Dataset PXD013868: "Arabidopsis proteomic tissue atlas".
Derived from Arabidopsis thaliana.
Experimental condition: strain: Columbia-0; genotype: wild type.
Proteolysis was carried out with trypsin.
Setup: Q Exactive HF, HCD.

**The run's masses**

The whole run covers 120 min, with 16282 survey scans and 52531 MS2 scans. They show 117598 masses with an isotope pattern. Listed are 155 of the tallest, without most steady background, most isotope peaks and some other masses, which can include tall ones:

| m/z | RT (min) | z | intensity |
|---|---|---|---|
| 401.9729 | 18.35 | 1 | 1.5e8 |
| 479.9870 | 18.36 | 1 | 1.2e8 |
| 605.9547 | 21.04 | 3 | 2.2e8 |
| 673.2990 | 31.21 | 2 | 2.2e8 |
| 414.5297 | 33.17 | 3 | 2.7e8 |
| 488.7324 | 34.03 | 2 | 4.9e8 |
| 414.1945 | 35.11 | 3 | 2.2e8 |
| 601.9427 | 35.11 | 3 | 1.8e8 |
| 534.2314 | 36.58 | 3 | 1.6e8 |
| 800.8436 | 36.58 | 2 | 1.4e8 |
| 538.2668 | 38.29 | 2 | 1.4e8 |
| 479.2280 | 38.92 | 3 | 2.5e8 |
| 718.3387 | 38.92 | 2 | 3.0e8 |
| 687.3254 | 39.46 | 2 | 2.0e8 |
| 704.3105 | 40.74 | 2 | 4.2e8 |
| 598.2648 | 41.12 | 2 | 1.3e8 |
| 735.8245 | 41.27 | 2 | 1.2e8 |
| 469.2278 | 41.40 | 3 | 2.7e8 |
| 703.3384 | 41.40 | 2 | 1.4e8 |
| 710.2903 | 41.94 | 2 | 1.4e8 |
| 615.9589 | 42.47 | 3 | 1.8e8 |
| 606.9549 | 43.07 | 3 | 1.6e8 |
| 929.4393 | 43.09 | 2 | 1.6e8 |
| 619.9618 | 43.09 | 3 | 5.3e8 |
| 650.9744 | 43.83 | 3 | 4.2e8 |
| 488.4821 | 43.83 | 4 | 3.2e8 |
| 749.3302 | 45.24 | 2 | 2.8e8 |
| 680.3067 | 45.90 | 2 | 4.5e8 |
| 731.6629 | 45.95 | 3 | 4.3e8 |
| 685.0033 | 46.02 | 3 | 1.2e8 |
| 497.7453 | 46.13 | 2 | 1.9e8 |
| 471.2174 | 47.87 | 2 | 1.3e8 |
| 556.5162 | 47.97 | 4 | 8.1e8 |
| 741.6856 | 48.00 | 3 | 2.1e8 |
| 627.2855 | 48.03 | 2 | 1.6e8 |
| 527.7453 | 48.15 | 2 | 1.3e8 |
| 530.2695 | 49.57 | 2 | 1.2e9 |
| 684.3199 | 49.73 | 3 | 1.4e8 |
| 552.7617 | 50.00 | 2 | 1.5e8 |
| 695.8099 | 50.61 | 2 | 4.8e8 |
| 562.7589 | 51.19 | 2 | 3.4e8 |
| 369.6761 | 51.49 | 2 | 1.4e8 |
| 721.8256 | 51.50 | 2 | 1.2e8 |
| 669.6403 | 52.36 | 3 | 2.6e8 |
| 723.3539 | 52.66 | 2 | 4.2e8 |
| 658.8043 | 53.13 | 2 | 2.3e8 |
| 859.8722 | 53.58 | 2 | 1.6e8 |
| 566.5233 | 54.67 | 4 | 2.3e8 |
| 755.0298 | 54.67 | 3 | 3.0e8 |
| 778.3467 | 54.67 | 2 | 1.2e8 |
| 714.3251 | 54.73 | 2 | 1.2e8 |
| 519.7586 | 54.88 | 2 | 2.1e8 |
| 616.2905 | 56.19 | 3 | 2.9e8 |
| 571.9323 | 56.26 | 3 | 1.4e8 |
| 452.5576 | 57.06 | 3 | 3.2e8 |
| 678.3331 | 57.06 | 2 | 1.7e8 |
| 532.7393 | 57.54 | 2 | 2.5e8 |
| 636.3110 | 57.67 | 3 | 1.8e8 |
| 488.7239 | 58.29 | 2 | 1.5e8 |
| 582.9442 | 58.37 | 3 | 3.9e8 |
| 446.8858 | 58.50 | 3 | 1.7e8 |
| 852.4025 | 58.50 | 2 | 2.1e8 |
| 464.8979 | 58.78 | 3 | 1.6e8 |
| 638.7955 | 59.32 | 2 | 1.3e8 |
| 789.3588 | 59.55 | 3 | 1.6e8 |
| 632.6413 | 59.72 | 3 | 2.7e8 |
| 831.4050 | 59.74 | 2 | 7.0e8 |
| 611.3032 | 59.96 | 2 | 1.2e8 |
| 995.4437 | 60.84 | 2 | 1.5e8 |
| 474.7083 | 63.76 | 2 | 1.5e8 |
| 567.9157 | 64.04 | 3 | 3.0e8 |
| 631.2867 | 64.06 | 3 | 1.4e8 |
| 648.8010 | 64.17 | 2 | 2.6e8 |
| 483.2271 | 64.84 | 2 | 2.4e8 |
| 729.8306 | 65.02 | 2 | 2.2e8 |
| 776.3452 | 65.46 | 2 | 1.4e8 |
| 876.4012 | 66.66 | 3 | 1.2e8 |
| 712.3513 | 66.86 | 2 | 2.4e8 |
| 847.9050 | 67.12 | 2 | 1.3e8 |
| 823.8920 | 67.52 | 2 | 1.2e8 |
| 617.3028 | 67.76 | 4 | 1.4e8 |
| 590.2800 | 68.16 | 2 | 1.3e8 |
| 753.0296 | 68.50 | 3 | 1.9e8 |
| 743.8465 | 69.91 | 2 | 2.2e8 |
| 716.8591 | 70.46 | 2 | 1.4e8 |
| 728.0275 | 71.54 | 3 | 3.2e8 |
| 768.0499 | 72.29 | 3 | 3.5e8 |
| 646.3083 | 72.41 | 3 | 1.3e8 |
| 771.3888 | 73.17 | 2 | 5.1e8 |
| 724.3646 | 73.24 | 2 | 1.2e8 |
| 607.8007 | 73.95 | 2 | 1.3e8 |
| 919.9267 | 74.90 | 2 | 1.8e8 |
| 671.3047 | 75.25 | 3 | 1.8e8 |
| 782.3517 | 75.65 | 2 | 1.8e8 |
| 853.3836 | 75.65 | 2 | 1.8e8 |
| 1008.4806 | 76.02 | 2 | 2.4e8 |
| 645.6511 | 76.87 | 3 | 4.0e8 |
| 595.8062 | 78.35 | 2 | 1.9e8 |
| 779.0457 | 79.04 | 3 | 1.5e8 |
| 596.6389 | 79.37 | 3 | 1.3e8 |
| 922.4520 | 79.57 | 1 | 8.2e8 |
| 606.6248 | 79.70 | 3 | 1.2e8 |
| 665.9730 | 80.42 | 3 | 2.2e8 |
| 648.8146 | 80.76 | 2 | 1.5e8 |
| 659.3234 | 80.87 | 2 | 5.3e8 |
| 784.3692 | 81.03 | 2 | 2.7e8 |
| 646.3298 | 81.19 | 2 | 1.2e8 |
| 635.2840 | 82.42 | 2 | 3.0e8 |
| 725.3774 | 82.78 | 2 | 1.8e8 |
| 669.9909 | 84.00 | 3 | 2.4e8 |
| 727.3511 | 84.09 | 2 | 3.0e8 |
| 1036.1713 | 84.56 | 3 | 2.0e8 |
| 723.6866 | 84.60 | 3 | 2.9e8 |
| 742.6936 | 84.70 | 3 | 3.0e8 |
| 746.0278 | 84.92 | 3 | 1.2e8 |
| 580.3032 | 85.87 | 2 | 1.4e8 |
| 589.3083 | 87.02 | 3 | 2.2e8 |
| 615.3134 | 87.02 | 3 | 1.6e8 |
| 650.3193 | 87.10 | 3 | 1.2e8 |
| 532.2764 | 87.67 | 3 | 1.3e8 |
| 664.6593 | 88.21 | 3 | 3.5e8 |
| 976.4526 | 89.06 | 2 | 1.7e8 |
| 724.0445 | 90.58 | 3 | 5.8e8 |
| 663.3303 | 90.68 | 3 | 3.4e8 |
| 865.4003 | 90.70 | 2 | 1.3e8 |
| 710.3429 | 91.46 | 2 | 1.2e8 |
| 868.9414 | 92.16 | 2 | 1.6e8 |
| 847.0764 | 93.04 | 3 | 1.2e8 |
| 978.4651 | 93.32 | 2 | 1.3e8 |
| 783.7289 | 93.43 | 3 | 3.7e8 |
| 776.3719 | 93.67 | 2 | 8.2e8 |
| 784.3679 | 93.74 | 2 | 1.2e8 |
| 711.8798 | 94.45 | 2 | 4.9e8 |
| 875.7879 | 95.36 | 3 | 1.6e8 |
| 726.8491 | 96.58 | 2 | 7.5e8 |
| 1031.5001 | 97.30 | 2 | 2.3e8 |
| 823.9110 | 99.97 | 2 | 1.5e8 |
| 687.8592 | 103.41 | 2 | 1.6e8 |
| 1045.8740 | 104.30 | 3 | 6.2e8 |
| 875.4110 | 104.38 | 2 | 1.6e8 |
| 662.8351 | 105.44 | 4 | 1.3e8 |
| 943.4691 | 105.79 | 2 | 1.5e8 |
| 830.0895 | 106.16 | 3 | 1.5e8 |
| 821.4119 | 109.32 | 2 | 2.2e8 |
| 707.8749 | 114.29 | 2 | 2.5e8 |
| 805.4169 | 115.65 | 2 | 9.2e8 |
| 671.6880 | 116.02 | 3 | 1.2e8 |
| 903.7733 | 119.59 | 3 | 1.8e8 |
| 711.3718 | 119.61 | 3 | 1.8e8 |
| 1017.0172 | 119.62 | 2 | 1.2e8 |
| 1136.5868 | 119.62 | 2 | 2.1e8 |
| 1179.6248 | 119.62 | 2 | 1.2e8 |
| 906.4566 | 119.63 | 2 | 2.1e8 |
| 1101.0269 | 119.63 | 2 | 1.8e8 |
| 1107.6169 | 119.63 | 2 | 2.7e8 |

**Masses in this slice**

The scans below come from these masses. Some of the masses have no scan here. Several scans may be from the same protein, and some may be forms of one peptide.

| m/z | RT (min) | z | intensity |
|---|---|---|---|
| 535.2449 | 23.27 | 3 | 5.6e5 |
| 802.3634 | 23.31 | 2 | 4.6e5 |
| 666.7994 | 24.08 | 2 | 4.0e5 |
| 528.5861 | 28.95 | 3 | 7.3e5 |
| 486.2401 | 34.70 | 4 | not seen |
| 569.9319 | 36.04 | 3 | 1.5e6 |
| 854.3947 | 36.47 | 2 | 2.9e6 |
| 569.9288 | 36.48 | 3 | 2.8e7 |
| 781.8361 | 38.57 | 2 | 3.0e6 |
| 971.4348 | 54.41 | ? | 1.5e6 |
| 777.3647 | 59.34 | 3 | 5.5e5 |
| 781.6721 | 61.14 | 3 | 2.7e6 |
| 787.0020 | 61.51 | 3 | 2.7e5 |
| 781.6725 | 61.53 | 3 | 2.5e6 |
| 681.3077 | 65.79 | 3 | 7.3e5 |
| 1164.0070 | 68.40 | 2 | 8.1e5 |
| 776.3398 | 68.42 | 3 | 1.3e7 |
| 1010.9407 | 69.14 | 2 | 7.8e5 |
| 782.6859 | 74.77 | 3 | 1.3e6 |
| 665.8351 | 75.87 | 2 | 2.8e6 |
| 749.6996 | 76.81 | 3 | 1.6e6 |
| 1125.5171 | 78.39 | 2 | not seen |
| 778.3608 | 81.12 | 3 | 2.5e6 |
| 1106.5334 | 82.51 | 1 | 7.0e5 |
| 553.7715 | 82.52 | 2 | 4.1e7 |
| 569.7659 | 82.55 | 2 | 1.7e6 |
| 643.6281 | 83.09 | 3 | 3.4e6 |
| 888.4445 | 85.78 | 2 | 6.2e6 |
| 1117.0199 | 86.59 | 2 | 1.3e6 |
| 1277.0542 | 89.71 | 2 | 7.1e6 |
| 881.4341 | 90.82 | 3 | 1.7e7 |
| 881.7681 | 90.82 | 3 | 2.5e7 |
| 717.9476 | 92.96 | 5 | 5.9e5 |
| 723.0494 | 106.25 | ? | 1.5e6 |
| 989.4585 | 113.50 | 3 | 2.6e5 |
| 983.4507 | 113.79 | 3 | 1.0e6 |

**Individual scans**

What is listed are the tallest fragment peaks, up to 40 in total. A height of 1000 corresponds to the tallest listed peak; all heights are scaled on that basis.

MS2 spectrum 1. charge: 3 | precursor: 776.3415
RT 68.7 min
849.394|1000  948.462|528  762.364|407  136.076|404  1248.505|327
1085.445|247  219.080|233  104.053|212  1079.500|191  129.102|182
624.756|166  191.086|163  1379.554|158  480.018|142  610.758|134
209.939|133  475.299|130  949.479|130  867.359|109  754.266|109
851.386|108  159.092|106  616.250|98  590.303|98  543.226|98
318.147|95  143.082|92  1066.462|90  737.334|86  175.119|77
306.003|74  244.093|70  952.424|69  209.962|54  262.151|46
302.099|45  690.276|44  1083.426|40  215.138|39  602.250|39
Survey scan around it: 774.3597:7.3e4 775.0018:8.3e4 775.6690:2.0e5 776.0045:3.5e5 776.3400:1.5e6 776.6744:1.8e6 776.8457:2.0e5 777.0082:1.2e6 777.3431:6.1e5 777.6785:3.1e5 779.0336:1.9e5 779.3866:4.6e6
Potential peptides:
1. SMVWSHNENYMVSGDDGGTLK, probability 90%
Labelled peaks:
ion	m/z
y9+	849.39
y10+	948.46
y8+	762.36
imm. Y	136.08
b10+	1248.51
b9+	1085.45
b2+	219.08
imm. M	104.05
y11+	1079.50
y1-H2O+	129.10
b10++	624.76
a2+	191.09
b11+	1379.55
imm. W	159.09
b10-NH3++	616.25
b9++	543.23
b3+	318.15
int. NE	244.09
b11++	690.28
int. TL	215.14

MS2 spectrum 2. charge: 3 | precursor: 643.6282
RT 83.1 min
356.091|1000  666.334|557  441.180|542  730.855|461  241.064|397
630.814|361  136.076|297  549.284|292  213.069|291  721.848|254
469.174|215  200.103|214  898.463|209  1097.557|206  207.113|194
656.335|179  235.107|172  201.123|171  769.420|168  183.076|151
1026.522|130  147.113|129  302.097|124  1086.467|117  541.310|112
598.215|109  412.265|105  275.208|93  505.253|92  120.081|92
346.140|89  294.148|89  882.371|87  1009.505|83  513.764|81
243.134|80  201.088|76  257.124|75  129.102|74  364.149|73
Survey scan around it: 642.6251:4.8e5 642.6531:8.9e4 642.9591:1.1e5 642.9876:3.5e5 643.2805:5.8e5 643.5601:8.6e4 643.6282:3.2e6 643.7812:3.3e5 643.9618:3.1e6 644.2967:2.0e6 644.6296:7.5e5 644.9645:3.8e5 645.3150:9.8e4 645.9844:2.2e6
Potential peptides:
1. C(+39.99)PDLEAYAQEIDEHKK, probability 75%
Labelled peaks:
ion	m/z
b3+	356.09
y11++	666.33
a4+	441.18
y12++	730.86
b2+	241.06
y10++	630.81
imm. Y	136.08
y9++	549.28
a2+	213.07
y12-H2O++	721.85
b4+	469.17
int. AQ	200.10
y7+	898.46
y9+	1097.56
int. AY-CO	207.11
y5+	656.34
int. AY	235.11
y6+	769.42
int. EA-H2O	183.08
y8+	1026.52
y1+	147.11
y4+	541.31
b5+	598.22
y3+	412.27
y2+	275.21
y8-NH3++	505.25
int. EAY-H2O	346.14
y8++	513.76
int. LE	243.13
int. EA	201.09
y1-H2O+	129.10
int. EAY	364.15

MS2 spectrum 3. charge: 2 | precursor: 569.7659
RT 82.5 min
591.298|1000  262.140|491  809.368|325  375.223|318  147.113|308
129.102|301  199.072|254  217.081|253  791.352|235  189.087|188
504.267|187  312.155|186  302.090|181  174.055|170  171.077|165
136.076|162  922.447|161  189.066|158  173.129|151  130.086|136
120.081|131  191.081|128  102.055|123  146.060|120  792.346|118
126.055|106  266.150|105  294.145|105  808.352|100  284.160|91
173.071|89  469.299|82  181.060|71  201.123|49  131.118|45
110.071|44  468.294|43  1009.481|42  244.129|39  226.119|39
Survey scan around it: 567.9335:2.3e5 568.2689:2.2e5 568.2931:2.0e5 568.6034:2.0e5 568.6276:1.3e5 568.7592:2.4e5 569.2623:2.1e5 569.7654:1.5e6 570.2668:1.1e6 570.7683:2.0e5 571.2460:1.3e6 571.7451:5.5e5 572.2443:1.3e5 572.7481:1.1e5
Potential peptides:
1. ESLW(+31.99)SELDK, probability 90%
Labelled peaks:
ion	m/z
y5+	591.30
y2+	262.14
y6+	809.37
y3+	375.22
y1+	147.11
y1-H2O+	129.10
b2-H2O+	199.07
b2+	217.08
y6-H2O+	791.35
a2+	189.09
y4+	504.27
b3-H2O+	312.16
y7+	922.45
int. SL-CO	173.13
y1-NH3+	130.09
a1+	102.06
y6-NH3+	792.35
int. SL	201.12
y8+	1009.48
y2-H2O+	244.13

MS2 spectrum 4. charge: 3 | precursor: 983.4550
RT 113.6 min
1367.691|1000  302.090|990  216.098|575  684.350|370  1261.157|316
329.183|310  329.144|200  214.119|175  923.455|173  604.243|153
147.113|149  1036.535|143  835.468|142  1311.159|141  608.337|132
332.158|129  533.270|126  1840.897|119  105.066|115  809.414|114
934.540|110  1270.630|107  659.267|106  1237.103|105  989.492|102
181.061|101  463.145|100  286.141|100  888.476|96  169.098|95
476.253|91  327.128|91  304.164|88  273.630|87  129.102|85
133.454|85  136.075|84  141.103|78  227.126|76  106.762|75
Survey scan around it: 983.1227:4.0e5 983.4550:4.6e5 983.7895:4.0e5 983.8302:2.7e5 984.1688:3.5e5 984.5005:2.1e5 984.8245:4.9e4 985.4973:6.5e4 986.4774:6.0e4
Potential peptides:
1. MSDETIGC(+57.02)SLADAASAPAYLNYLEAASR isolated at M+1, probability 90%
Labelled peaks:
ion	m/z
y12+	1367.69
y12++	684.35
int. ADAA	329.14
y8+	923.46
y9+	1036.54
int. PAY	332.16
y5+	533.27
y7+	809.41
y11+	1270.63
b6-H2O+	659.27
b4+	463.15
imm. Y	136.08

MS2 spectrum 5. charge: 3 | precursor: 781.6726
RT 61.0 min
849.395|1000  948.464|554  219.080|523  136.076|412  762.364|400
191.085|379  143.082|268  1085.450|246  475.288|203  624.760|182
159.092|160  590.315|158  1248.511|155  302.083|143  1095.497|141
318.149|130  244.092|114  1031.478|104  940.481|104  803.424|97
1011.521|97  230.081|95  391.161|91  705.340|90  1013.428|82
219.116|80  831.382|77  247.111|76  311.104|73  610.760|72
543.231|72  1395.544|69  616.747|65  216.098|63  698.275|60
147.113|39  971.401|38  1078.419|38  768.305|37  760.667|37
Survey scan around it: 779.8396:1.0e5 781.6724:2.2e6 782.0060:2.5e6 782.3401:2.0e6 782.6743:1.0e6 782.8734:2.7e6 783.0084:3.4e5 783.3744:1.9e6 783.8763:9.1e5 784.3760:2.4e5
Relative to scan 1, the neutral mass is about 15.99 Da heavier. The peaks in common include that scan's b3+, b9+, b9++, b10+, b10++, y8+, y9+ and y10+. Shifted by that mass, divided by the ion's charge: scan 1's b11+ to 1395.54, b11++ to 698.28, y11+ to 1095.50.
Potential peptides:
1. SMVWSHNENYM(+15.99)VSGDDGGTLK, probability 99%
Labelled peaks:
ion	m/z
y9+	849.40
y10+	948.46
b2+	219.08
imm. Y	136.08
y8+	762.36
a2+	191.09
b9+	1085.45
y5+	475.29
b10++	624.76
imm. W	159.09
y6+	590.32
b10+	1248.51
y11+	1095.50
b3+	318.15
int. NE	244.09
y7+	705.34
y18++	1013.43
int. M(+15.99)V-CO	219.12
y9-H2O+	831.38
int. M(+15.99)V	247.11
int. YM(+15.99)	311.10
b9++	543.23
b11+	1395.54
int. GGT	216.10
b11++	698.28
y1+	147.11
b8+	971.40

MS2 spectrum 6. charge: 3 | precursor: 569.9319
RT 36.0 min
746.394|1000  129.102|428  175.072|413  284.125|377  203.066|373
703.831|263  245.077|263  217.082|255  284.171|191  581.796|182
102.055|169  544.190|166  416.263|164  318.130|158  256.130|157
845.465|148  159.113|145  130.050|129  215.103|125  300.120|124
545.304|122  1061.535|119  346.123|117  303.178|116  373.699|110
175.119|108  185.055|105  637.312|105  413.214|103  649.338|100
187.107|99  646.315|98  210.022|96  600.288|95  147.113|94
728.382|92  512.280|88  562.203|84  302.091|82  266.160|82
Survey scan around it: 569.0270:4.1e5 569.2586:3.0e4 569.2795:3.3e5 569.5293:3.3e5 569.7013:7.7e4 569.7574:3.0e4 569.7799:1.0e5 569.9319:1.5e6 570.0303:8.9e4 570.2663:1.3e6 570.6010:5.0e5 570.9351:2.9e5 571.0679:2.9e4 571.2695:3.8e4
Potential peptides:
1. DSVDETSEVPHVEHK, probability 99%
Labelled peaks:
ion	m/z
y6+	746.39
y1-H2O+	129.10
a2+	175.07
b3-H2O+	284.13
b2+	203.07
y12++	703.83
int. DE	245.08
int. SE	217.08
y2+	284.17
y10++	581.80
imm. E	102.06
int. ETS	318.13
y7+	845.47
int. SV-CO	159.11
int. VD	215.10
int. ETS-H2O	300.12
y9+	1061.54
int. DET	346.12
y6++	373.70
b2-H2O+	185.06
y11-H2O++	637.31
y3+	413.21
y5+	649.34
int. SV	187.11
y11++	646.32
int. PHVEH	600.29
y1+	147.11
y6-H2O+	728.38
y4+	512.28
y2-H2O+	266.16

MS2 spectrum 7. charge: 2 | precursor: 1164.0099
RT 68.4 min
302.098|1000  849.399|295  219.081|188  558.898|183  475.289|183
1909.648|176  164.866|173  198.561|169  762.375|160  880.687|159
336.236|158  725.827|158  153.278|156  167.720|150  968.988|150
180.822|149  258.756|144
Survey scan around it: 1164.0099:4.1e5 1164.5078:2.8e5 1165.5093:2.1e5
Same neutral mass as scan 1, at another charge and at about the same time. Recurring here: scan 1's b2+, y8+ and y9+.
Potential peptides:
1. SMVWSHNENYMVSGDDGGTLK, probability 60%
Labelled peaks:
ion	m/z
y9+	849.40
b2+	219.08
y5+	475.29
y8+	762.38

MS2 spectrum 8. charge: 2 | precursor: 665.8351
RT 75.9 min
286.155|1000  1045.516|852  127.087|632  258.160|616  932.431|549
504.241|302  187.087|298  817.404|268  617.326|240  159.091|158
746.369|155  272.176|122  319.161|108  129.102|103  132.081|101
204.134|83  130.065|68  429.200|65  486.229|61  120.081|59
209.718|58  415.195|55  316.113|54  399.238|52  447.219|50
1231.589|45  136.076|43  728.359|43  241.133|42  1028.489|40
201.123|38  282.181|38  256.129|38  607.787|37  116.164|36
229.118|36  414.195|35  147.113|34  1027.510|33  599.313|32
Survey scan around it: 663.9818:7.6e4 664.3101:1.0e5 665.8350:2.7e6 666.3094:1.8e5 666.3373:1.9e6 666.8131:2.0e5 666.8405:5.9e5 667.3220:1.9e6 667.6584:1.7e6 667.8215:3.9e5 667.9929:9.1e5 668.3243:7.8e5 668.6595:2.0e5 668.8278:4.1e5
Potential peptides:
1. VWLDAELGQDGK, probability 99%
Labelled peaks:
ion	m/z
b2+	286.16
y10+	1045.52
a2+	258.16
y9+	932.43
y5+	504.24
y8+	817.40
y6+	617.33
imm. W	159.09
y7+	746.37
y3+	319.16
y1-H2O+	129.10
y2+	204.13
int. LDAE	429.20
y5-H2O+	486.23
int. WLD	415.20
int. DAE	316.11
b3+	399.24
y4+	447.22
y11+	1231.59
y7-H2O+	728.36
y10-NH3+	1028.49
int. LD-CO	201.12
y11-NH3++	607.79
int. LD	229.12
int. LGQD	414.20
y1+	147.11
y10-H2O+	1027.51
y6-H2O+	599.31

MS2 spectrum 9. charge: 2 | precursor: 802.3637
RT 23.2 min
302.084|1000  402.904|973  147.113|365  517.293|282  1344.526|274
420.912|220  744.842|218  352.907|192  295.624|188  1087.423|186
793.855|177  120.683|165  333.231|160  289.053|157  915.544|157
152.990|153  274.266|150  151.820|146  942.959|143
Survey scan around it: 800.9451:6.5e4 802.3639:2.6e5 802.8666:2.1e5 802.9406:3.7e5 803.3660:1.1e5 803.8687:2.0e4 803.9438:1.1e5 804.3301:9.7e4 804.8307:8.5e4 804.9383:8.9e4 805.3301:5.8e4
Potential peptides:
1. DREAENQEDEQIK, probability 90%
Labelled peaks:
ion	m/z
y1+	147.11
y4+	517.29
b11+	1344.53
y12++	744.84
b9+	1087.42
precursor-NH3++	793.86

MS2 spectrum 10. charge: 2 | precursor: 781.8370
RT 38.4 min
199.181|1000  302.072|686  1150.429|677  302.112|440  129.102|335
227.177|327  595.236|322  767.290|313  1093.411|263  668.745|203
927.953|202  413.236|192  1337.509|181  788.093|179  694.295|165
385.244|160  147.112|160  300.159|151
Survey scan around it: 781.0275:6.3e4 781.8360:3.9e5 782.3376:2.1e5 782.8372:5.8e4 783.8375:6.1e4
Potential peptides:
1. LLGEGPNDGDGDM(+15.99)EK, probability 90%
Labelled peaks:
ion	m/z
a2+	199.18
y11+	1150.43
y1-H2O+	129.10
b2+	227.18
y5+	595.24
y7+	767.29
y10+	1093.41
y13++	668.75
b4+	413.24
a4+	385.24
y1+	147.11

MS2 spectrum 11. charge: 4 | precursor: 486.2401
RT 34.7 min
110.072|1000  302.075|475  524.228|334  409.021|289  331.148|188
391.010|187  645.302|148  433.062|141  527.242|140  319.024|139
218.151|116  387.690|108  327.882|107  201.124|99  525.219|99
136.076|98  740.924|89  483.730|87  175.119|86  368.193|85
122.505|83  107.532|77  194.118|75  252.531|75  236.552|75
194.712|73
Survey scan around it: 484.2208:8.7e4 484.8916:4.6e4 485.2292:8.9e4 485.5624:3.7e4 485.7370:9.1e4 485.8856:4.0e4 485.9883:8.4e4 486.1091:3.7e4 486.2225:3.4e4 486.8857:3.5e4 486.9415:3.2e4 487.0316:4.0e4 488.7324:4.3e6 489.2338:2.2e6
Potential peptides:
1. HASPMHLISPSHGGNGGGAR isolated at M+2, probability 90%
Labelled peaks:
ion	m/z
imm. H	110.07
b5+	524.23
b6++	331.15
y8+	645.30
y12++	527.24
b7++	387.69
int. IS	201.12
y11++	483.73
y1+	175.12

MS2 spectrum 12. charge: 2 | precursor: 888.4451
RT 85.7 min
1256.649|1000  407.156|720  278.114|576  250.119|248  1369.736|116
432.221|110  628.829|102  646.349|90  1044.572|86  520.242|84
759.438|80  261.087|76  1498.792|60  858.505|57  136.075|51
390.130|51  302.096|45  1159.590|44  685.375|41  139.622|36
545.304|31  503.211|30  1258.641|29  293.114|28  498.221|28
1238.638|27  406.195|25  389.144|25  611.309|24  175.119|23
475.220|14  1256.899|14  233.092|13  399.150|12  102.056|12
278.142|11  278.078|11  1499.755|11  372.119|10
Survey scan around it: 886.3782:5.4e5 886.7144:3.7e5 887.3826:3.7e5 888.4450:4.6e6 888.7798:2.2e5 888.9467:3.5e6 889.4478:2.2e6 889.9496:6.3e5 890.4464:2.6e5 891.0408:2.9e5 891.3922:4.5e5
Potential peptides:
1. NYELPDGQ(+0.98)VITIGAER, probability 98%
Labelled peaks:
ion	m/z
y12+	1256.65
b3+	407.16
b2+	278.11
a2+	250.12
y13+	1369.74
y4+	432.22
y12++	628.83
y6+	646.35
y10+	1044.57
b4+	520.24
y7+	759.44
b2-NH3+	261.09
y8+	858.51
imm. Y	136.08
b3-NH3+	390.13
int. DGQ(+0.98)	302.10
y11+	1159.59
y13++	685.38
y5+	545.30
b4-NH3+	503.21
int. YE	293.11
int. PDGQ(+0.98)V	498.22
y12-H2O+	1238.64
int. YEL	406.20
b3-H2O+	389.14
int. PDGQ(+0.98)VI	611.31
y1+	175.12
int. PDGQ(+0.98)	399.15
imm. E	102.06

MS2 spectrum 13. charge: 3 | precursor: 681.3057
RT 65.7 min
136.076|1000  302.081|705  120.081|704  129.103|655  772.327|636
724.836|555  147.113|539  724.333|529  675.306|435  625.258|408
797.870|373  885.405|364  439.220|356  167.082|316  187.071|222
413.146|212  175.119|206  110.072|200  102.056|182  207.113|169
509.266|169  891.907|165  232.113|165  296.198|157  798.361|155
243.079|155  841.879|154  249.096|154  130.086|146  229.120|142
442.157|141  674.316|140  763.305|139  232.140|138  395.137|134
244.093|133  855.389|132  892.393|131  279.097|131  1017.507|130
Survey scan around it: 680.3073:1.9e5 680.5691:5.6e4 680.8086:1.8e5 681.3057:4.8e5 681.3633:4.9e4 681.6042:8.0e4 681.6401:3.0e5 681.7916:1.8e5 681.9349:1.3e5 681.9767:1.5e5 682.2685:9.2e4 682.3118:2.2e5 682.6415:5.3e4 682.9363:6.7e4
Potential peptides:
1. QMTSFGEEDSSYLKYEK, probability 90%
Labelled peaks:
ion	m/z
imm. Y	136.08
imm. F	120.08
y1-H2O+	129.10
y12++ isotope	724.84
y1+	147.11
y12++	724.33
precursor-H2O+++	675.31
y13++	797.87
y3+	439.22
int. GE	187.07
imm. E	102.06
y8++	509.27
y15++	891.91
a2+	232.11
b2-NH3+	243.08
y1-NH3+	130.09
b7-H2O+	763.31
y8+	1017.51

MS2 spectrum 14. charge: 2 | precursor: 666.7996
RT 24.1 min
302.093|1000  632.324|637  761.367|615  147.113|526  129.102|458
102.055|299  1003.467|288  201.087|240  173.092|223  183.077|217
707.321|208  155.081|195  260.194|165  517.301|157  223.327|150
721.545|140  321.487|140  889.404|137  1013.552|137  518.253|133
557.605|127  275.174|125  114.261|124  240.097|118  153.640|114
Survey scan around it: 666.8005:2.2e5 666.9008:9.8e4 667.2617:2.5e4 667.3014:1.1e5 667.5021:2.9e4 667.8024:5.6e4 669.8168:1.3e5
Potential peptides:
1. EAENQEDEQIK, probability 99%
Labelled peaks:
ion	m/z
y5+	632.32
y6+	761.37
y1+	147.11
y1-H2O+	129.10
a1+	102.06
y8+	1003.47
b2+	201.09
a2+	173.09
b2-H2O+	183.08
y2+	260.19
y4+	517.30

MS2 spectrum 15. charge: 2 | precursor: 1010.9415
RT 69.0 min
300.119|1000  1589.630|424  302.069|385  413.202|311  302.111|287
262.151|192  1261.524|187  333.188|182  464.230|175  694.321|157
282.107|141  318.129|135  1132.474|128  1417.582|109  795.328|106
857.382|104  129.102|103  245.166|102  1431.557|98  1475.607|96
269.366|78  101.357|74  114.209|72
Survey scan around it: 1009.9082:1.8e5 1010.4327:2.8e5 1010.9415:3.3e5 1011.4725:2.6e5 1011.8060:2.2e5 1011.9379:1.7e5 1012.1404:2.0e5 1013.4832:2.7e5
Potential peptides:
1. KDNM(+15.99)EDGM(+15.99)MALYSAREK, probability 10%
2. KDNM(+15.99)EDGMM(+15.99)ALYSAREK, probability 10%
3. KDNMEDGM(+15.99)M(+15.99)ALYSAREK, probability 5%
The doubt is over which residue is modified.
Labelled peaks for the leading candidate:
ion	m/z
b14+	1589.63
y12++	694.32
b14++	795.33
y1-H2O+	129.10
b12+	1431.56

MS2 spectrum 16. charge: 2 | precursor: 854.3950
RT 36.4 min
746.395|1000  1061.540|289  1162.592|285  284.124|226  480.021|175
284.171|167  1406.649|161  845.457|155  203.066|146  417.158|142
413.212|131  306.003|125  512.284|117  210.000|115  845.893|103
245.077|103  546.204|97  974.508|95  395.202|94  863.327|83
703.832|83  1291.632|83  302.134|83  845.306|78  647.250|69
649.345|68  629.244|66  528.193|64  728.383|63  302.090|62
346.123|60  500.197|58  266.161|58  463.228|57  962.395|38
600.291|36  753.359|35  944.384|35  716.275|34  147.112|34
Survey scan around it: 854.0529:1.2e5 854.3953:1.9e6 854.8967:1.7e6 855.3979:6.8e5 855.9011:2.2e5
Same neutral mass as scan 6, in a different charge state and at about the same time. Recurring here: that scan's y2+, y3+, y4+, y5+, y6+, y7+, y9+ and y12++.
Potential peptides:
1. DSVDETSEVPHVEHK, probability 99%
Labelled peaks:
ion	m/z
y6+	746.40
y9+	1061.54
y10+	1162.59
b3-H2O+	284.12
y2+	284.17
y12+	1406.65
y7+	845.46
b2+	203.07
b4+	417.16
y3+	413.21
y4+	512.28
precursor-NH3++	845.89
int. DE	245.08
b5+	546.20
y8+	974.51
y3-H2O+	395.20
b8+	863.33
y12++	703.83
y11+	1291.63
b3+	302.13
b8-H2O+	845.31
b6+	647.25
y5+	649.35
b6-H2O+	629.24
b5-H2O+	528.19
y6-H2O+	728.38
int. DET	346.12
y2-H2O+	266.16
int. EVPH	463.23
b9+	962.40
int. PHVEH	600.29
y13++	753.36
b9-H2O+	944.38
b7-H2O+	716.28
y1+	147.11

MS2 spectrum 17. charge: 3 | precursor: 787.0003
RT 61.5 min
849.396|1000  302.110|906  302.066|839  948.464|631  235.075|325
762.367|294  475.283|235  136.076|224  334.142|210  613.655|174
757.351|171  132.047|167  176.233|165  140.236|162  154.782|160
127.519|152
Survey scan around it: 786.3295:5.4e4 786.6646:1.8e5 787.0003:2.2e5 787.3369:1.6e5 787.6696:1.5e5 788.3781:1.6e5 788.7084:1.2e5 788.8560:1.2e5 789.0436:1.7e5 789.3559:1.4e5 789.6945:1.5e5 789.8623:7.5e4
Relative to scan 5, this peptide measures about 15.98 Da heavier. Recurring here: scan 5's y5+, y8+, y9+ and y10+.
Potential peptides:
1. SM(+15.99)VWSHNENYM(+15.99)VSGDDGGTLK, probability 90%
Labelled peaks:
ion	m/z
y9+	849.40
y10+	948.46
b2+	235.08
y8+	762.37
y5+	475.28
imm. Y	136.08
b3+	334.14

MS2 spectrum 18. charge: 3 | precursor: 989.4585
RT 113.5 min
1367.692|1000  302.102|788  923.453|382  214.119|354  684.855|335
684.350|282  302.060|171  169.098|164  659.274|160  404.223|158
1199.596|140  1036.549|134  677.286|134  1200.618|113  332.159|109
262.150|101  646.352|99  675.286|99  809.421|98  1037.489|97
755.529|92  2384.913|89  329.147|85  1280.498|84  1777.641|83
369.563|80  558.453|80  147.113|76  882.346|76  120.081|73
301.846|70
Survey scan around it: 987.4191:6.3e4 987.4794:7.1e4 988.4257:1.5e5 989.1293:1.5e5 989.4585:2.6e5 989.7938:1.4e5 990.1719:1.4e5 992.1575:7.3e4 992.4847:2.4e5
Potential peptides:
1. M(+15.99)SDETIGC(+57.02)SLADAASAPAYLNYLEAASR isolated at M+3, probability 90%
Labelled peaks:
ion	m/z
y12+	1367.69
y8+	923.45
y12++ isotope	684.86
y12++	684.35
int. AP	169.10
y4+	404.22
y10+	1199.60
y9+	1036.55
int. PAY	332.16
y2+	262.15
y6+	646.35
y7+	809.42
int. ADAA	329.15

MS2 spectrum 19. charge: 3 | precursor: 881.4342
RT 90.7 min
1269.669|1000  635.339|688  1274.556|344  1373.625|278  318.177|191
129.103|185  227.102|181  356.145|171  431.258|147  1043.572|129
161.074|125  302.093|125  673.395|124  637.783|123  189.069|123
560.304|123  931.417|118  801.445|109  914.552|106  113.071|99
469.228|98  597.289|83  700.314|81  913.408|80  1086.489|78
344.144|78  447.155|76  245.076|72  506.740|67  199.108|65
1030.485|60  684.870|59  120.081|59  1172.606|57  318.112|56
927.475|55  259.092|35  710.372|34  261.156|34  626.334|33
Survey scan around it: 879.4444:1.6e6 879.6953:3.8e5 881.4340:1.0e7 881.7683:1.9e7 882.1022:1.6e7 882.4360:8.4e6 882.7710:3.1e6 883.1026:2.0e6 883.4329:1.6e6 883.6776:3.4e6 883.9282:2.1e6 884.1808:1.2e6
Potential peptides:
1. GMEEKPASTVEDVPEELQLELGNK, probability 99%
Labelled peaks:
ion	m/z
y11+	1269.67
y11++	635.34
b12+	1274.56
b13+	1373.63
y3+	318.18
y1-H2O+	129.10
int. PE	227.10
int. PEE	356.15
y4+	431.26
y9+	1043.57
a2+	161.07
b12++	637.78
b2+	189.07
y5+	560.30
b9+	931.42
y7+	801.45
int. PEEL	469.23
int. PEELQ	597.29
b9-H2O+	913.41
int. VED	344.14
b4+	447.16
int. ED	245.08
b10-H2O++	506.74
int. PE-CO	199.11
b10+	1030.49
y12++	684.87
y10+	1172.61
b3+	318.11
int. EE	259.09
int. PEELQL	710.37
y2+	261.16
y11-H2O++	626.33

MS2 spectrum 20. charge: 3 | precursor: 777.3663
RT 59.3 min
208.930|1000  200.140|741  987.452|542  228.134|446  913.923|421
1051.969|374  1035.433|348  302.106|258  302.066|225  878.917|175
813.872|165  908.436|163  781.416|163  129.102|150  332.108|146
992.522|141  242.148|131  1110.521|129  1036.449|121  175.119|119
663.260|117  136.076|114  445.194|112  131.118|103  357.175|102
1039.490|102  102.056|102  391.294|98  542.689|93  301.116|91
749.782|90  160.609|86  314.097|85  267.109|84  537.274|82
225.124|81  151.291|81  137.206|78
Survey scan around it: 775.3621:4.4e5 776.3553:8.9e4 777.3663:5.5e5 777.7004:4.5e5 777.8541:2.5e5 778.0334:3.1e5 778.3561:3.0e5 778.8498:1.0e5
Potential peptides:
1. NLEFAEGSDDREVTFSKEEK, probability 60%
Labelled peaks:
ion	m/z
a2+	200.14
y17++	987.45
b2+	228.13
y16++	913.92
y18++	1051.97
y14++	813.87
y1-H2O+	129.10
b3+	357.18
imm. E	102.06

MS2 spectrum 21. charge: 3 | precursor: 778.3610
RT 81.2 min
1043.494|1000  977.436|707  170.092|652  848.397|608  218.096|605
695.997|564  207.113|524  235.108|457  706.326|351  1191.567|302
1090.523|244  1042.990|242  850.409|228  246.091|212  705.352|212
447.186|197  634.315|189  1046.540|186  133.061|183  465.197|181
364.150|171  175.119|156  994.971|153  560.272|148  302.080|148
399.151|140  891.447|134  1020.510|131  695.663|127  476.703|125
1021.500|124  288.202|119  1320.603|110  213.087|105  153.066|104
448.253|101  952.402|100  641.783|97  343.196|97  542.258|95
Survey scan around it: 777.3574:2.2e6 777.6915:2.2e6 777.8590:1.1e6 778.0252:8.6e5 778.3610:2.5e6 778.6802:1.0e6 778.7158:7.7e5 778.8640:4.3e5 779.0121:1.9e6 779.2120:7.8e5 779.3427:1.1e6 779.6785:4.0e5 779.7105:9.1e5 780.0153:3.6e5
Potential peptides:
1. NMPGEDSLSEHLESVAGEATTR isolated at M+3, probability 90%
Labelled peaks:
ion	m/z
y20++ isotope	1043.49
b19++	977.44
a2+	218.10
y20+++ isotope	696.00
y20++	1042.99
b2+	246.09
y7+	705.35
y6+	634.32
y1+	175.12
y5-NH3+	560.27
int. PGED	399.15
y9+	891.45
y20+++	695.66
y4+	448.25

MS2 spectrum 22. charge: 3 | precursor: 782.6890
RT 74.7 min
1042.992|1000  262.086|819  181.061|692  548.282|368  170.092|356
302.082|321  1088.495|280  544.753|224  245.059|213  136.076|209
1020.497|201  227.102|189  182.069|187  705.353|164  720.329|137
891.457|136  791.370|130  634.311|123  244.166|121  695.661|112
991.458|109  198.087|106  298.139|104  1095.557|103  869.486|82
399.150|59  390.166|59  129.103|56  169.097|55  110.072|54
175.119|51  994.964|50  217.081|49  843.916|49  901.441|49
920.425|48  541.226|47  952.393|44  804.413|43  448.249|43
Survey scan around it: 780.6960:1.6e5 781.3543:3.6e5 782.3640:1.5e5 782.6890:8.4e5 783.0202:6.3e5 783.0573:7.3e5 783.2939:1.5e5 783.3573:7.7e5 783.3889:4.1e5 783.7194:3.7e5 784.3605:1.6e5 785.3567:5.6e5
Potential peptides:
1. NM(+15.99)PGEDSLSEHLESVAGEATTR, probability 90%
Labelled peaks:
ion	m/z
y20++	1042.99
b2+	262.09
b2-NH3+	245.06
y10+	1020.50
y7+	705.35
y9+	891.46
y6+	634.31
y20+++	695.66
b2-CH4SO+	198.09
int. PGED	399.15
imm. H	110.07
y1+	175.12
int. SE	217.08
y16++	843.92
y17++	901.44
y8+	804.41
y4+	448.25

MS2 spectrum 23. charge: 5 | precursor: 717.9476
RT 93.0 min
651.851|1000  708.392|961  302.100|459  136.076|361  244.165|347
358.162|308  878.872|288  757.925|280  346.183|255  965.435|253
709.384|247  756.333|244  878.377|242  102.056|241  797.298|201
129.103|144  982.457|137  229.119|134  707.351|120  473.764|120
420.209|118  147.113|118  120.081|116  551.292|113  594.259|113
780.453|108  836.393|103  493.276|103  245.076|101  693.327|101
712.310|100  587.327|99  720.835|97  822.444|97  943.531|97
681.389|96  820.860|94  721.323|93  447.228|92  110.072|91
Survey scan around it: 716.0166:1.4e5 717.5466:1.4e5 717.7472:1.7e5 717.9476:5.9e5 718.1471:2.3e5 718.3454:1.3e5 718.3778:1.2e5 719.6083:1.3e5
Potential peptides:
1. RNPTINHLVQEIVENADEANTEAGEHNESQPK isolated at M+2, probability 85%
Labelled peaks:
ion	m/z
b11++	651.85
b12++	708.39
y2+	244.17
y16++ isotope	878.87
b13++	757.93
y14++	756.33
y16++	878.38
imm. E	102.06
y1-H2O+	129.10
int. VE	229.12
b8++	473.76
y7++	420.21
y1+	147.11
int. DE	245.08
y13-NH3++	712.31
b10++	587.33
b14++	822.44
y15++	820.86
imm. H	110.07

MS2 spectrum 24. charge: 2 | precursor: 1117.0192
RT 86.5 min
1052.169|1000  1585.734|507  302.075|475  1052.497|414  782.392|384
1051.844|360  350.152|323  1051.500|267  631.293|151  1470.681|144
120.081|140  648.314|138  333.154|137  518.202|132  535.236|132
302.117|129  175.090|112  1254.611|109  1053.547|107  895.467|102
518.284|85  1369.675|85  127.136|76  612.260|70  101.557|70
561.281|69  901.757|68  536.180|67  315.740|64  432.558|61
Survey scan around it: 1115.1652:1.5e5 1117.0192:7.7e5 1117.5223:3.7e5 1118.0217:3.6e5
Potential peptides:
1. AMFANIDTDNSGTITYEELK, probability 99%
Labelled peaks:
ion	m/z
y14+	1585.73
y6+	782.39
b3+	350.15
b6-NH3+	631.29
y13+	1470.68
imm. F	120.08
b6+	648.31
int. FAN	333.15
b5-NH3+	518.20
b5+	535.24
a2+	175.09
y11+	1254.61
y9+	1053.55
y7+	895.47
y4+	518.28
y12+	1369.68

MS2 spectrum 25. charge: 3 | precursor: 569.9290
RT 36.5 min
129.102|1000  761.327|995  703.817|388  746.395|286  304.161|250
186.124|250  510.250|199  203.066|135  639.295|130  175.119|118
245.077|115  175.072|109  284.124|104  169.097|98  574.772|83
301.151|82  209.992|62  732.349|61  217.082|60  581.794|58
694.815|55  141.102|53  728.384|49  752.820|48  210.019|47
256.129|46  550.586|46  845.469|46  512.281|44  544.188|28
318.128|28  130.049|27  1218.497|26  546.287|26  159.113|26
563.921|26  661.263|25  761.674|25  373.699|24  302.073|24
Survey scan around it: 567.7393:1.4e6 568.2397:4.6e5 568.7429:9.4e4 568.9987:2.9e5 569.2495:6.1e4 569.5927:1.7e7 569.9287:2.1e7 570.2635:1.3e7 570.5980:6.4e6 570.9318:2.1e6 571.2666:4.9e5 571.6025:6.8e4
Same precursor as scan 6. Shared peaks include scan 6's b2+, y4+, y6+, y6++, y7+, y10++ and y12++.
Potential peptides:
1. DSVDETSEVPHVEHK, probability 90%
2. GKDEEEMRGEIEER isolated at M+1, probability 5%
The fragments do not clearly separate these candidates.
Labelled peaks for the leading candidate:
ion	m/z
y1-H2O+	129.10
y12++	703.82
y6+	746.40
b2+	203.07
b12-H2O++	639.30
a2+	175.07
b3-H2O+	284.12
y10++	581.79
y12-H2O++	694.82
y6-H2O+	728.38
y7+	845.47
y4+	512.28
int. ETS	318.13
precursor-H2O+++	563.92
y6++	373.70

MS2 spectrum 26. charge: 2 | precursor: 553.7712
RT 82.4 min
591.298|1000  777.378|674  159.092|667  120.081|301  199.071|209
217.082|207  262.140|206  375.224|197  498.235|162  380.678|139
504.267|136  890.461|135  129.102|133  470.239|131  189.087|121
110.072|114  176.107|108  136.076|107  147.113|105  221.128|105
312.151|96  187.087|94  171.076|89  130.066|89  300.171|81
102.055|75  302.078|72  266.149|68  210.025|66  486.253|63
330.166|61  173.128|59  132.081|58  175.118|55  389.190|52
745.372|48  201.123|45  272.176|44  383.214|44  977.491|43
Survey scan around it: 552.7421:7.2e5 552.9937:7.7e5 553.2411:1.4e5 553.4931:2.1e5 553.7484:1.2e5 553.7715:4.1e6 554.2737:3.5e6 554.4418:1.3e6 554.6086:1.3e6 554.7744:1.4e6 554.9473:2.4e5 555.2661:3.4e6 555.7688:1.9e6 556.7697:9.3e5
Compared with scan 3, this peptide measures about 31.99 Da lighter. Recurring here: that scan's b2+, y1+, y2+, y3+, y4+ and y5+. Shifted by that mass: scan 3's y6+ to 777.38, y7+ to 890.46, y8+ to 977.49.
Potential peptides:
1. ESLWSELDK, probability 99%
Labelled peaks:
ion	m/z
y5+	591.30
y6+	777.38
imm. W	159.09
b2-H2O+	199.07
b2+	217.08
y2+	262.14
y3+	375.22
b4-H2O+	498.24
y6-NH3++	380.68
y4+	504.27
y7+	890.46
y1-H2O+	129.10
a2+	189.09
y1+	147.11
b3-H2O+	312.15
int. LW	300.17
a1+	102.06
y4-H2O+	486.25
b3+	330.17
int. SL-CO	173.13
y6++	389.19
int. SL	201.12
int. LW-CO	272.18
y8+	977.49

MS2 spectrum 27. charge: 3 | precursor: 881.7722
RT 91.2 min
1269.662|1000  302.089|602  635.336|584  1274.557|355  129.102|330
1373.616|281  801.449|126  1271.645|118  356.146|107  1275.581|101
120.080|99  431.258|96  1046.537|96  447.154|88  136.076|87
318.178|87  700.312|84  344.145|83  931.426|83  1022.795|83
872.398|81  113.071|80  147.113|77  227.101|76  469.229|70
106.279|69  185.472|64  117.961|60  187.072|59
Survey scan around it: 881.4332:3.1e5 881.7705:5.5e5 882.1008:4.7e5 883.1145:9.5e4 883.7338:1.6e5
Potential peptides:
1. GMEEKPASTVEDVPEELQLELGNK isolated at M+1, probability 90%
Labelled peaks:
ion	m/z
y11+	1269.66
y11++	635.34
b12+	1274.56
y1-H2O+	129.10
b13+	1373.62
y7+	801.45
int. PEE	356.15
y4+	431.26
b4+	447.15
y3+	318.18
int. VED	344.15
b9+	931.43
y1+	147.11
int. PE	227.10
int. PEEL	469.23

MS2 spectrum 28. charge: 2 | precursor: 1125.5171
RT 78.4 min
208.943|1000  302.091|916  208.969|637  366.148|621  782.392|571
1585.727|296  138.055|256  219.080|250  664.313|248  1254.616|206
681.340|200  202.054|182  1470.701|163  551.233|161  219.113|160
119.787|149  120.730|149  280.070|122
Potential peptides:
1. AM(+15.99)FANIDTDNSGTITYEELK isolated at M+1, probability 90%
Labelled peaks:
ion	m/z
b3+	366.15
y6+	782.39
y14+	1585.73
b2+	219.08
b6+	664.31
y11+	1254.62
y5+	681.34
y13+	1470.70
b5+	551.23
int. FA	219.11

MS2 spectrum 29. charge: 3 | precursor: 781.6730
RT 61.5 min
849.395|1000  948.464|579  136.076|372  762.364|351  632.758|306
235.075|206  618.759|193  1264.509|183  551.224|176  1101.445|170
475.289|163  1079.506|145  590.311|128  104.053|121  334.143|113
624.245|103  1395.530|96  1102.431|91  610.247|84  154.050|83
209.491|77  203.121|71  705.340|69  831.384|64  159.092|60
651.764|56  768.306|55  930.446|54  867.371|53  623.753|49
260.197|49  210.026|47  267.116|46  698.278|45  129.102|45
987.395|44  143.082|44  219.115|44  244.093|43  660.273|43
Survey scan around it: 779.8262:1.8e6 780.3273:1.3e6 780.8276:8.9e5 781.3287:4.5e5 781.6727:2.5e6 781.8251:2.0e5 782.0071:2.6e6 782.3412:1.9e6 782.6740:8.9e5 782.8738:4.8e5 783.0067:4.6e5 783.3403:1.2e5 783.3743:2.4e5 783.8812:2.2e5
The same precursor as scan 5. A modification may sit on another residue here, which would move the fragments between the two sites. The peaks in common include scan 5's b11+, b11++, y5+, y6+, y7+, y8+, y9+ and y10+.
Potential peptides:
1. SM(+15.99)VWSHNENYMVSGDDGGTLK, probability 99%
Labelled peaks:
ion	m/z
y9+	849.40
y10+	948.46
imm. Y	136.08
y8+	762.36
b10++	632.76
b2+	235.08
b10+	1264.51
b9++	551.22
b9+	1101.45
y5+	475.29
y11+	1079.51
y6+	590.31
imm. M	104.05
b3+	334.14
b10-NH3++	624.25
b11+	1395.53
y7+	705.34
y9-H2O+	831.38
imm. W	159.09
y10-H2O+	930.45
b10-H2O++	623.75
y2+	260.20
b11++	698.28
y1-H2O+	129.10
b8+	987.40
int. NE	244.09

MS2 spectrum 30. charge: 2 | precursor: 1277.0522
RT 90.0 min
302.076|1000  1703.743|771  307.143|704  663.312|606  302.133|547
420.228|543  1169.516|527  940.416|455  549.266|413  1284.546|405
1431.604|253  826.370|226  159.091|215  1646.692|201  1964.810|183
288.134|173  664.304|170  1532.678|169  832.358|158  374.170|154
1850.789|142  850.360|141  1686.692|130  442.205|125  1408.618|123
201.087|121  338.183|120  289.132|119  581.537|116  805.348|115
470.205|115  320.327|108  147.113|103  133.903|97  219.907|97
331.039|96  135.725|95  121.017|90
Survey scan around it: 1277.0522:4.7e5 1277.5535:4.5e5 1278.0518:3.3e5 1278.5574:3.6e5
Potential peptides:
1. AETWTNFGNTFDTQNYNELC(+57.02)K, probability 99%
Labelled peaks:
ion	m/z
y14+	1703.74
y2+	307.14
y5+	663.31
b3+	302.13
y3+	420.23
y9+	1169.52
y7+	940.42
y4+	549.27
y10+	1284.55
y11+	1431.60
y6+	826.37
imm. W	159.09
y13+	1646.69
y16+	1964.81
int. TW	288.13
y12+	1532.68
b7-H2O+	832.36
y15+	1850.79
b7+	850.36
y14-NH3+	1686.69
b2+	201.09
y2-H2O+	289.13
b4-H2O+	470.21
y1+	147.11

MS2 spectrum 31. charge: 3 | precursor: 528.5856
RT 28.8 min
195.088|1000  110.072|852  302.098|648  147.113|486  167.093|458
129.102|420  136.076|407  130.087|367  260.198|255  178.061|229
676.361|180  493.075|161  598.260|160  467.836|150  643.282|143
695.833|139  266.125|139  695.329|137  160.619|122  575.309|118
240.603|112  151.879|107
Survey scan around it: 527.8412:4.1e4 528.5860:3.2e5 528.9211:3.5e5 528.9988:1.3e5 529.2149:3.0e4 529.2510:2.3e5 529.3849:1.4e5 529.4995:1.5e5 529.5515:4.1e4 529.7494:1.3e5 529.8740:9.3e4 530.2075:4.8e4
Potential peptides:
1. GHAYVDHQTADEIK, probability 99%
Labelled peaks:
ion	m/z
b2+	195.09
imm. H	110.07
y1+	147.11
a2+	167.09
y1-H2O+	129.10
imm. Y	136.08
y1-NH3+	130.09
y2+	260.20
y6+	676.36
b11++	598.26
b6+	643.28
y12++ isotope	695.83
b3+	266.13
y12++	695.33
y5+	575.31

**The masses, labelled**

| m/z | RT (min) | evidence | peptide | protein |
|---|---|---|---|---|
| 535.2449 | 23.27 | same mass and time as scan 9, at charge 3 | DREAENQEDEQIK | At2g18193 |
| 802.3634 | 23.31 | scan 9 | DREAENQEDEQIK | At2g18193 |
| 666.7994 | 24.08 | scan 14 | EAENQEDEQIK | At2g18193 |
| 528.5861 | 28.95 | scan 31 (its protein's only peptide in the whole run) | GHAYVDHQTADEIK | OVA9 (rests on one peptide) |
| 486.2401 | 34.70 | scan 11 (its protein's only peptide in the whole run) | HASPMHLISPSHGGNGGGAR isolated at M+2 | HnRNP-like protein (Q9SU99) (rests on one peptide) |
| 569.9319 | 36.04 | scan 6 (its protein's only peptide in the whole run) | DSVDETSEVPHVEHK | Protein kinase domain-containing protein (A0A384KAM9) (rests on one peptide) |
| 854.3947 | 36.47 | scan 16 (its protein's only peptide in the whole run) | DSVDETSEVPHVEHK | Protein kinase domain-containing protein (A0A384KAM9) (rests on one peptide) |
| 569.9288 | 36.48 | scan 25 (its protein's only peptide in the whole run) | DSVDETSEVPHVEHK | Protein kinase domain-containing protein (A0A384KAM9) (rests on one peptide) |
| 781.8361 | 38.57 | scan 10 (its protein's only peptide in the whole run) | LLGEGPNDGDGDM(+15.99)EK | CAS1 (rests on one peptide) |
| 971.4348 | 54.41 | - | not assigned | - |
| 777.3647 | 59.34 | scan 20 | NLEFAEGSDDREVTFSKEEK (uncertain) | KEA2, if the peptide is right |
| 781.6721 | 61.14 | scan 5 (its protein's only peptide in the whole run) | SMVWSHNENYM(+15.99)VSGDDGGTLK | FY (rests on one peptide) |
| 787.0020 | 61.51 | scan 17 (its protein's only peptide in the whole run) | SM(+15.99)VWSHNENYM(+15.99)VSGDDGGTLK | FY (rests on one peptide) |
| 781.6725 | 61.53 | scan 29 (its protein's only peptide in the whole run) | SM(+15.99)VWSHNENYMVSGDDGGTLK | FY (rests on one peptide) |
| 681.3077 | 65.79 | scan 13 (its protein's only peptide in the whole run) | QMTSFGEEDSSYLKYEK | OCEL domain-containing protein (Q9LU30) (rests on one peptide) |
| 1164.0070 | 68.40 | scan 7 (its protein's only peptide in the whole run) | SMVWSHNENYMVSGDDGGTLK (uncertain) | FY, if the peptide is right (rests on one peptide) |
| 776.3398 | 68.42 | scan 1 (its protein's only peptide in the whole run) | SMVWSHNENYMVSGDDGGTLK | FY (rests on one peptide) |
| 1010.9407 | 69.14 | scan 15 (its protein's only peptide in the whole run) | KDNM(+15.99)EDGM(+15.99)MALYSAREK (only a guess) | CRRSP31, if the peptide is right (rests on one peptide) |
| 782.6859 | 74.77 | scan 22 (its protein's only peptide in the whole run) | NM(+15.99)PGEDSLSEHLESVAGEATTR | Ubiquitin carboxyl-terminal hydrolase-related protein (A0A1P8BG67) (rests on one peptide) |
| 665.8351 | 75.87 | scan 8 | VWLDAELGQDGK | QS |
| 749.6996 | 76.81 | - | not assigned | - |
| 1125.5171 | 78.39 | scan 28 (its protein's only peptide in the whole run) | AM(+15.99)FANIDTDNSGTITYEELK isolated at M+1 | CPK9 (or a close relative) (rests on one peptide) |
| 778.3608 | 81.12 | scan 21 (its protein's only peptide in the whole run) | NMPGEDSLSEHLESVAGEATTR isolated at M+3 | Ubiquitin carboxyl-terminal hydrolase-related protein (A0A1P8BG67) (rests on one peptide) |
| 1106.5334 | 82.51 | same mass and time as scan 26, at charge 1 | ESLWSELDK | ATR1 |
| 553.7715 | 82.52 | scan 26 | ESLWSELDK | ATR1 |
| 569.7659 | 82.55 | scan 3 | ESLW(+31.99)SELDK | ATR1 |
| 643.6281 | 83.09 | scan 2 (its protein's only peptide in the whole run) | C(+39.99)PDLEAYAQEIDEHKK (uncertain) | LSG1-2 (or a close relative), if the peptide is right (rests on one peptide) |
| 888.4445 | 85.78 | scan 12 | NYELPDGQ(+0.98)VITIGAER | ACT7 (or a close relative) |
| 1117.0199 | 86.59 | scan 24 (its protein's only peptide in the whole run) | AMFANIDTDNSGTITYEELK | CPK9 (or a close relative) (rests on one peptide) |
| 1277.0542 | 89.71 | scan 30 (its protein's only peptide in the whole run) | AETWTNFGNTFDTQNYNELC(+57.02)K | RPA3A (rests on one peptide) |
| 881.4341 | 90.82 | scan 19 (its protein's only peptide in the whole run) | GMEEKPASTVEDVPEELQLELGNK | AT hook motif-containing protein (A0A654GAC5) (rests on one peptide) |
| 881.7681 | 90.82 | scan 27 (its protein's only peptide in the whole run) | GMEEKPASTVEDVPEELQLELGNK isolated at M+1 | AT hook motif-containing protein (A0A654GAC5) (rests on one peptide) |
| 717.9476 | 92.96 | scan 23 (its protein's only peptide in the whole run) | RNPTINHLVQEIVENADEANTEAGEHNESQPK isolated at M+2 | NOC4 (rests on one peptide) |
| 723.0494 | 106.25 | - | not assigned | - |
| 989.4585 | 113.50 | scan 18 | M(+15.99)SDETIGC(+57.02)SLADAASAPAYLNYLEAASR isolated at M+3 | QS |
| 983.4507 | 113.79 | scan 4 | MSDETIGC(+57.02)SLADAASAPAYLNYLEAASR isolated at M+1 | QS |

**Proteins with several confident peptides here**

- Scans 4, 8 and 18: 2 peptides of Quinolinate synthase, chloroplastic (QS, Q9FGS4). These scans cover residues 136-147 and 353-380 of its 718 residues.
- Scans 9 and 14: 2 peptides of AAA-ATPase At2g18193 (At2g18193, Q8GW96). These scans cover residues 311-323 of its 495 residues.